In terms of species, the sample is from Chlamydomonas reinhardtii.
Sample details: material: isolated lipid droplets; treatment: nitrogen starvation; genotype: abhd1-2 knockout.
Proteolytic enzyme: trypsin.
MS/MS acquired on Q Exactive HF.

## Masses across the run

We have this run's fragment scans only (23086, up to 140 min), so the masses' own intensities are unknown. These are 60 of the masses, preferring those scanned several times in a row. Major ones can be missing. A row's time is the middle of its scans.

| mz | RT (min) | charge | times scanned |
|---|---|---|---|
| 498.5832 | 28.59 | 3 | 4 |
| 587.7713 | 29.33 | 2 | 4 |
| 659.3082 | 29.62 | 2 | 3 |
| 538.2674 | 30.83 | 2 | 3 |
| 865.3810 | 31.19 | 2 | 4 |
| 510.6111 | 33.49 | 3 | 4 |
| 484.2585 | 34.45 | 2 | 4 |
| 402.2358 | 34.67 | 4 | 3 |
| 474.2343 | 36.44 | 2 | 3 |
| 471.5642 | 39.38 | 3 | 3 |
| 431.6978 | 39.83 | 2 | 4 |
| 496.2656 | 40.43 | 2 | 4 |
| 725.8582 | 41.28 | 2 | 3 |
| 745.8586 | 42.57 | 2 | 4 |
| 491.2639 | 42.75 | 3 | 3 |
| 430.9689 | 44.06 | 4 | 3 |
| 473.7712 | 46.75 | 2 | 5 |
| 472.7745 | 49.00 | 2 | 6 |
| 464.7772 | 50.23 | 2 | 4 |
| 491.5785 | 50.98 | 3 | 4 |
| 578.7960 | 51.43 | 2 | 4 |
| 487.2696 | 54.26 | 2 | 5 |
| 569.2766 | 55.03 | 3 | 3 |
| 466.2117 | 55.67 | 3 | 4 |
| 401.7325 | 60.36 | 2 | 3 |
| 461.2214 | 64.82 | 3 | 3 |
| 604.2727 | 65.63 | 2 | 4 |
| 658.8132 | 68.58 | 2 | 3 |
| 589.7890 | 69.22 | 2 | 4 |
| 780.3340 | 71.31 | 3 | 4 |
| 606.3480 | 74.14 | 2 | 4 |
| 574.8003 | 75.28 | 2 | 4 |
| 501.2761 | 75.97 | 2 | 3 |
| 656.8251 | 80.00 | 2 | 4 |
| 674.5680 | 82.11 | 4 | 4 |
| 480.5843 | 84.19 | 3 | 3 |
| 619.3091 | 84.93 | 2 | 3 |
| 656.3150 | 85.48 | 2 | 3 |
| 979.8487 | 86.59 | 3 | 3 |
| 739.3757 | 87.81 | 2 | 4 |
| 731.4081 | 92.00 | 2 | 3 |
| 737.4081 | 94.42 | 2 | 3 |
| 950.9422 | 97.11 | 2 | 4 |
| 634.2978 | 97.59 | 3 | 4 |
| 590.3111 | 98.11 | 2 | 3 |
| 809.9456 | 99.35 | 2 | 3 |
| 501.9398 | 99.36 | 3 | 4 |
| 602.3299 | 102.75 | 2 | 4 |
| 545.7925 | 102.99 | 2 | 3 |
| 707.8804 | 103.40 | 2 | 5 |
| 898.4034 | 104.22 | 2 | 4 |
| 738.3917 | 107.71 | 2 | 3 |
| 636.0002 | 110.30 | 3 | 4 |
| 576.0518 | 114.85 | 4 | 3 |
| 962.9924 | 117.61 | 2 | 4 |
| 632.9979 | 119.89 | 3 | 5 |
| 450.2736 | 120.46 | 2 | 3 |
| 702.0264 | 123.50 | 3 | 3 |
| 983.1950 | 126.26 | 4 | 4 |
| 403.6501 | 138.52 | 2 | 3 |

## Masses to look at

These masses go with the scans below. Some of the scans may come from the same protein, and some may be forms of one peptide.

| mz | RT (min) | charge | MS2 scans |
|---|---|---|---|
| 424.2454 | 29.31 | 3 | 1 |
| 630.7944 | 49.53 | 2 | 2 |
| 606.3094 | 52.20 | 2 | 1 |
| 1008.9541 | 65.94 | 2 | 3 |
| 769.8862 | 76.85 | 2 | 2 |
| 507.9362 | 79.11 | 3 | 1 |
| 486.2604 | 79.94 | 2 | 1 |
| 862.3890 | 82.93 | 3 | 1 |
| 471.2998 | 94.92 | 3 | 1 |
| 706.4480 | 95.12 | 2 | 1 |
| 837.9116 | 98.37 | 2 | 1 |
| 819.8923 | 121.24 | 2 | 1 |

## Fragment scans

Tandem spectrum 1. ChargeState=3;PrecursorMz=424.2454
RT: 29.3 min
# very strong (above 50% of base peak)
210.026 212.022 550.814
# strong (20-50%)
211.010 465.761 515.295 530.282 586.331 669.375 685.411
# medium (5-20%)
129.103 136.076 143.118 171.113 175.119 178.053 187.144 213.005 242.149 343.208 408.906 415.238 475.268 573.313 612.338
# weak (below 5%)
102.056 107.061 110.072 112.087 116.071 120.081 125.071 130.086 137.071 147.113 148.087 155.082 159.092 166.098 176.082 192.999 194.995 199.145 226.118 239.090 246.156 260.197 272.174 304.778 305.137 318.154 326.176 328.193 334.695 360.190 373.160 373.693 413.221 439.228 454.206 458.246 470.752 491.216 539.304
Peptide call: VAAVSSAPLSGRR, probability 99%
Fragment matches: 550.814 = y11 2+, 465.761 = y9 2+, 515.295 = y10 2+, 685.411 = y6, 175.119 = y1, 343.208 = y6 2+, 171.113 = b2, 143.118 = a2, 242.149 = b3, 475.268 = y4, 458.246 = y4-NH3, 334.695 = y6-NH3 2+, 112.087 = imm. R-NH3

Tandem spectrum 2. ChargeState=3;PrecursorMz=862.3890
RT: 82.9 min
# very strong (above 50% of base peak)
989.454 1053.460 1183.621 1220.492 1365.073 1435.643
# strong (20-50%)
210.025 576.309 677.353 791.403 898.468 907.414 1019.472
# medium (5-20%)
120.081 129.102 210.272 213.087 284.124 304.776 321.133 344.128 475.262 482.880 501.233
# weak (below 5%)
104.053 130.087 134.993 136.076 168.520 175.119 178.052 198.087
Peptide call: NEKEEELFMPDAVDM[Oxidation]NTTATQR, probability 90%
Fragment matches: 1053.460 = y9, 1435.643 = y13, 1019.472 = b8, 677.353 = y6, 791.403 = y7, 576.309 = y5, 284.124 = internal-PDA, 213.087 = internal-PD, 475.262 = y4, 501.233 = b4, 120.081 = imm. F, 344.128 = internal-MPD, 175.119 = y1, 104.053 = imm. M

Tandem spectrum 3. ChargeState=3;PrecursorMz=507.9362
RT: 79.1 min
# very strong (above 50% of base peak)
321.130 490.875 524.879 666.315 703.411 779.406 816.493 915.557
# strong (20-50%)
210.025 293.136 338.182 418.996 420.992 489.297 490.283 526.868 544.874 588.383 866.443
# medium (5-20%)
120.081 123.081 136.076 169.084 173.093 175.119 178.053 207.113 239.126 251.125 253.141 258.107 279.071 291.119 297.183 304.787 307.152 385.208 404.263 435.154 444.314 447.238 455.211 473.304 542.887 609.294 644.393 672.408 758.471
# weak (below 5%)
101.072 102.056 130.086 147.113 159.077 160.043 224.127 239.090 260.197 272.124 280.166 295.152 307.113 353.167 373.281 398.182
Peptide call: ATM[Oxidation]SAEVLDALTKR, probability 99%
Fragment matches: 703.411 = y6, 816.493 = y7, 915.557 = y8, 588.383 = y5, 175.119 = y1, 404.263 = y3, 173.093 = b2, 435.154 = internal-M[Oxidation]SAE, 102.056 = imm. E

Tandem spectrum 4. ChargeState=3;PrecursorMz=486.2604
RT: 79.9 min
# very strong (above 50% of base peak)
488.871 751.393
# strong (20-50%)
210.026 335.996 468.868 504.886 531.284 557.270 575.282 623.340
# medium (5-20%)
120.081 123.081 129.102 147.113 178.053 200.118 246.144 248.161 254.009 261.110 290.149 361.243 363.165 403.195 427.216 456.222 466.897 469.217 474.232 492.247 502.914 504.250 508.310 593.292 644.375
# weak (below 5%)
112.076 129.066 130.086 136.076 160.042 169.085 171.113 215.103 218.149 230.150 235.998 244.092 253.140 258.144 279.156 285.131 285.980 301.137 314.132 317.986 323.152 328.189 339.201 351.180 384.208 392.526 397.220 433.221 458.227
Peptide call: EYKATIGADFLTK, probability 99%
Fragment matches: 751.393 = y7, 575.282 = b5-H2O, 623.340 = y5, 474.232 = b4-H2O, 120.081 = imm. F, 248.161 = y2, 129.102 = y1-H2O, 593.292 = b5, 508.310 = y4, 403.195 = b3-H2O, 361.243 = y3, 492.247 = b4, 147.113 = y1, 246.144 = y4-NH3 2+, 136.076 = imm. Y, 244.092 = internal-GAD, 130.086 = y1-NH3, 230.150 = y2-H2O

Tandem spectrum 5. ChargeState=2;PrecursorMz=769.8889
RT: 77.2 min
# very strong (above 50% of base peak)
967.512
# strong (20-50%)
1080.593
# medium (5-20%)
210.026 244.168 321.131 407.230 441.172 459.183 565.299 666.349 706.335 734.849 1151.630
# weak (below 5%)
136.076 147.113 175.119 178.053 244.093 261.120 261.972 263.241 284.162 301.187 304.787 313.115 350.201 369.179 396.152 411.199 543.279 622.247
Peptide call: GADGSAISTLTGTYPK, probability 99%
Fragment matches: 967.512 = y9, 1080.593 = y10, 1151.630 = y11, 565.299 = y5, 244.168 = y2, 666.349 = y6, 407.230 = y3, 459.183 = b6, 441.172 = b6-H2O, 244.093 = b3, 136.076 = imm. Y, 147.113 = y1

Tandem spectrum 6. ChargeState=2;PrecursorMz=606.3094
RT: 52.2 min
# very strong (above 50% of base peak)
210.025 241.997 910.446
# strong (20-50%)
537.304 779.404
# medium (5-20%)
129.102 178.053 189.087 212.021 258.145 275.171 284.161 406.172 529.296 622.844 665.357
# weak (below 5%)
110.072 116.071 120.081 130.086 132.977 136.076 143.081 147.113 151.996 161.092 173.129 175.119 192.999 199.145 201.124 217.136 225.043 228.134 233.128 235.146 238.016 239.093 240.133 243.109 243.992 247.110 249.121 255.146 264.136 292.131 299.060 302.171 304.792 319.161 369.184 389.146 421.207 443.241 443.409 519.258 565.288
Peptide call: TSLMNQYVQK, probability 99%
Fragment matches: 910.446 = y7, 779.404 = y6, 537.304 = y4, 284.161 = b3-H2O, 665.357 = y5, 406.172 = internal-NQY, 258.145 = y2-NH3, 189.087 = b2, 275.171 = y2, 129.102 = y1-H2O, 161.092 = a2, 243.109 = internal-NQ, 136.076 = imm. Y, 302.171 = b3, 147.113 = y1, 519.258 = internal-QYVQ, 173.129 = internal-SL-CO, 130.086 = y1-NH3, 264.136 = internal-QY-CO, 228.134 = internal-VQ, 292.131 = internal-QY, 201.124 = internal-SL

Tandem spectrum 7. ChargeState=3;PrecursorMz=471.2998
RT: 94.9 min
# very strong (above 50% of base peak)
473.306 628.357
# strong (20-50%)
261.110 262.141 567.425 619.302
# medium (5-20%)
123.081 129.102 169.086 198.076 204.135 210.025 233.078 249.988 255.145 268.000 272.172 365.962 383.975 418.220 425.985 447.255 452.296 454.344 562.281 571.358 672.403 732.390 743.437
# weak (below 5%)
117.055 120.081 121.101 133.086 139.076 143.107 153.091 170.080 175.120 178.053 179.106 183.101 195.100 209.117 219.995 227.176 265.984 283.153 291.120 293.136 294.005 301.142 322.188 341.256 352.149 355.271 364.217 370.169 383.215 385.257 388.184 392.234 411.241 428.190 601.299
Peptide call: LLKVIILGDSGVGK, probability 99%
Fragment matches: 619.302 = y7, 567.425 = b5, 732.390 = y8, 447.255 = y5, 454.344 = b4, 129.102 = y1-H2O, 204.135 = y2, 562.281 = y6, 601.299 = y7-H2O, 341.256 = internal-LKV, 227.176 = b2, 355.271 = b3

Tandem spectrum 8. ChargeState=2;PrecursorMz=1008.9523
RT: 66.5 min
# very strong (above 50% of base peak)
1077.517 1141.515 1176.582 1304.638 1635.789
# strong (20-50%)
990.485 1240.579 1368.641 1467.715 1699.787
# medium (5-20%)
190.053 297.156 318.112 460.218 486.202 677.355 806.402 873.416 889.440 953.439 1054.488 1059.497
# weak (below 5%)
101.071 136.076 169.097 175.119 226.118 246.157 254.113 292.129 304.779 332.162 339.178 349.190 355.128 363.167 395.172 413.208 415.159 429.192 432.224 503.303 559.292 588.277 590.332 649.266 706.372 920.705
Peptide call: [Acetyl]-M[Oxidation]QPAYQVSTM[Oxidation]ESSSGLAR, probability 99%
Fragment matches: 1077.517 = y11-CH4SO, 1141.515 = y11, 1304.638 = y13-CH4SO, 1176.582 = y12-CH4SO, 1635.789 = y16-CH4SO, 1368.641 = y13, 1467.715 = y14-CH4SO, 990.485 = y10-CH4SO, 1240.579 = y12, 1699.787 = y16, 460.218 = internal-QPAY, 806.402 = y8, 318.112 = b2, 486.202 = b4, 677.355 = y7, 190.053 = b1, 953.439 = y9, 889.440 = y9-CH4SO, 1054.488 = y10, 297.156 = internal-QPA, 332.162 = internal-PAY, 415.159 = b3, 649.266 = b5, 590.332 = y6, 559.292 = internal-PAYQV, 254.113 = b2-CH4SO, 175.119 = y1, 363.167 = internal-AYQ, 246.157 = y2, 101.071 = imm. Q, 136.076 = imm. Y

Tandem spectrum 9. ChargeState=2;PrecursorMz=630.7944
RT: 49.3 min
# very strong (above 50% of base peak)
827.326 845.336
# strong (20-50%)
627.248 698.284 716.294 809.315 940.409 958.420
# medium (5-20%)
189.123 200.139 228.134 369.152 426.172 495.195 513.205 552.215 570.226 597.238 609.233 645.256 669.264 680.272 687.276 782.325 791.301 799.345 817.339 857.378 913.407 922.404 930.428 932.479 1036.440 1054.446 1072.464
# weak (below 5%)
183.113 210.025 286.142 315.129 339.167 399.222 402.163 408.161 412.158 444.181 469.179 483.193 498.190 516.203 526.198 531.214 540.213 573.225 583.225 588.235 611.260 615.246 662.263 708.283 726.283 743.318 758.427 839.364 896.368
Peptide call: TGGGGGGSGGAEINLG, probability 99%
Fragment matches: 845.336 = b12, 827.326 = b12-H2O, 698.284 = b11-H2O, 958.420 = b13, 716.294 = b11, 940.409 = b13-H2O, 627.248 = b10-H2O, 1072.464 = b14, 1054.446 = b14-H2O, 570.226 = b9-H2O, 228.134 = internal-IN, 645.256 = b10, 426.172 = b7-H2O, 200.139 = internal-IN-CO, 513.205 = b8-H2O, 817.339 = a12, 369.152 = b6-H2O, 189.123 = y2, 930.428 = a13, 531.214 = b8, 399.222 = y4-NH3, 444.181 = b7, 588.235 = b9, 315.129 = internal-GGAE, 286.142 = y3-NH3

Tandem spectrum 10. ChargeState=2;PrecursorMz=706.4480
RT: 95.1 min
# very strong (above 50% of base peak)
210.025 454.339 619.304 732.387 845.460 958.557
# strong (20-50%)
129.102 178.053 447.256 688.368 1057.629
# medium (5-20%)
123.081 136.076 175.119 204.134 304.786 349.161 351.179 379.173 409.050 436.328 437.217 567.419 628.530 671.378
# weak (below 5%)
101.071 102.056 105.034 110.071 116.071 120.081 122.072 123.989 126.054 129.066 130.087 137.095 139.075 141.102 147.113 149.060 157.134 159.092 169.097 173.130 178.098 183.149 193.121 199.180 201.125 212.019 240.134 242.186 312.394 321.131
Same neutral mass as scan 7, at another charge and at about the same time. Recurring here: that scan's b4, b5, y2, y5, y7 and y8.
Peptide call: LLKVIILGDSGVGK, probability 99%
Fragment matches: 732.387 = y8, 845.460 = y9, 619.304 = y7, 454.339 = b4, 958.557 = y10, 129.102 = y1-H2O, 1057.629 = y11, 447.256 = y5, 567.419 = b5, 436.328 = b4-H2O, 204.134 = y2, 199.180 = a2, 147.113 = y1, 130.087 = y1-NH3, 242.186 = internal-LK

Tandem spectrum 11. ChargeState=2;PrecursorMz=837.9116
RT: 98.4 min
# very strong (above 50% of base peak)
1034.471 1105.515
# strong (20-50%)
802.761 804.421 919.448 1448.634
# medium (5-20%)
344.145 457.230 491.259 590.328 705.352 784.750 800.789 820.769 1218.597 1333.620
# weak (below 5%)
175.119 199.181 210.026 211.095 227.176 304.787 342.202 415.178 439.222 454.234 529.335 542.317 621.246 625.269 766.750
Peptide call: LLDDLADDVDVTQSR, probability 99%
Fragment matches: 1105.515 = y10, 1034.471 = y9, 919.448 = y8, 804.421 = y7, 1333.620 = y12, 590.328 = y5, 1218.597 = y11, 705.352 = y6, 344.145 = internal-LDD, 491.259 = y4, 457.230 = b4, 199.181 = a2, 342.202 = b3, 227.176 = b2, 175.119 = y1, 439.222 = b4-H2O

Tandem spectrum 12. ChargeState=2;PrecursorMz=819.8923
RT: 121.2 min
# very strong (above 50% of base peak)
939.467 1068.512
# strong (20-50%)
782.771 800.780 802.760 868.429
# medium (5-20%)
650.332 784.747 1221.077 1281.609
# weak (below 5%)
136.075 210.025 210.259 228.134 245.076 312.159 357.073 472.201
Peptide call: EDINVEAAFTC[Carbamidomethyl]ITR, probability 99%
Fragment matches: 1068.512 = y9, 939.467 = y8, 868.429 = y7, 1281.609 = y11, 650.332 = y5, 245.076 = b2, 472.201 = b4, 228.134 = internal-IN

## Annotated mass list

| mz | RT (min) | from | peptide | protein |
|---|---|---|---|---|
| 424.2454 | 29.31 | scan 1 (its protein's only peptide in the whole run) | VAAVSSAPLSGRR | Catalase (A8J537) (rests on one peptide) |
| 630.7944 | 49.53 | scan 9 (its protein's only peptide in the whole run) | TGGGGGGSGGAEINLG | Uncharacterized protein (A0A2K3E3B1) (rests on one peptide) |
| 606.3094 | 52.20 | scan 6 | TSLMNQYVQK | YPTC5 |
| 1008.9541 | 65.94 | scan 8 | [Acetyl]-M[Oxidation]QPAYQVSTM[Oxidation]ESSSGLAR | Uncharacterized protein (A8I9S4) |
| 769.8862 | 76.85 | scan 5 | GADGSAISTLTGTYPK | Ribophorin II (A0A2K3DH22) |
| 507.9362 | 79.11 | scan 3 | ATM[Oxidation]SAEVLDALTKR | Malate dehydrogenase, mitochondrial (Q42686) |
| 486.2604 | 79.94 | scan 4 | EYKATIGADFLTK | YPTC5 |
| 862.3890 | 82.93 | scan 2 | NEKEEELFMPDAVDM[Oxidation]NTTATQR | YPTC5 |
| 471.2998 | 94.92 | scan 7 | LLKVIILGDSGVGK | YPTC5 |
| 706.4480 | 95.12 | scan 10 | LLKVIILGDSGVGK | YPTC5 |
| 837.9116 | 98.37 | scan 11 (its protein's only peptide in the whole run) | LLDDLADDVDVTQSR | Uncharacterized protein (A8IR64) (rests on one peptide) |
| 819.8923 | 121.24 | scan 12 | EDINVEAAFTC[Carbamidomethyl]ITR | YPTC5 |

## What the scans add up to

- Scans 2, 4, 6, 7, 10 and 12: 5 peptides of GTP-binding protein YPTC5 (YPTC5, Q39573). These scans cover residues 8-31, 36-48, 161-174 and 179-200 of its 206 residues.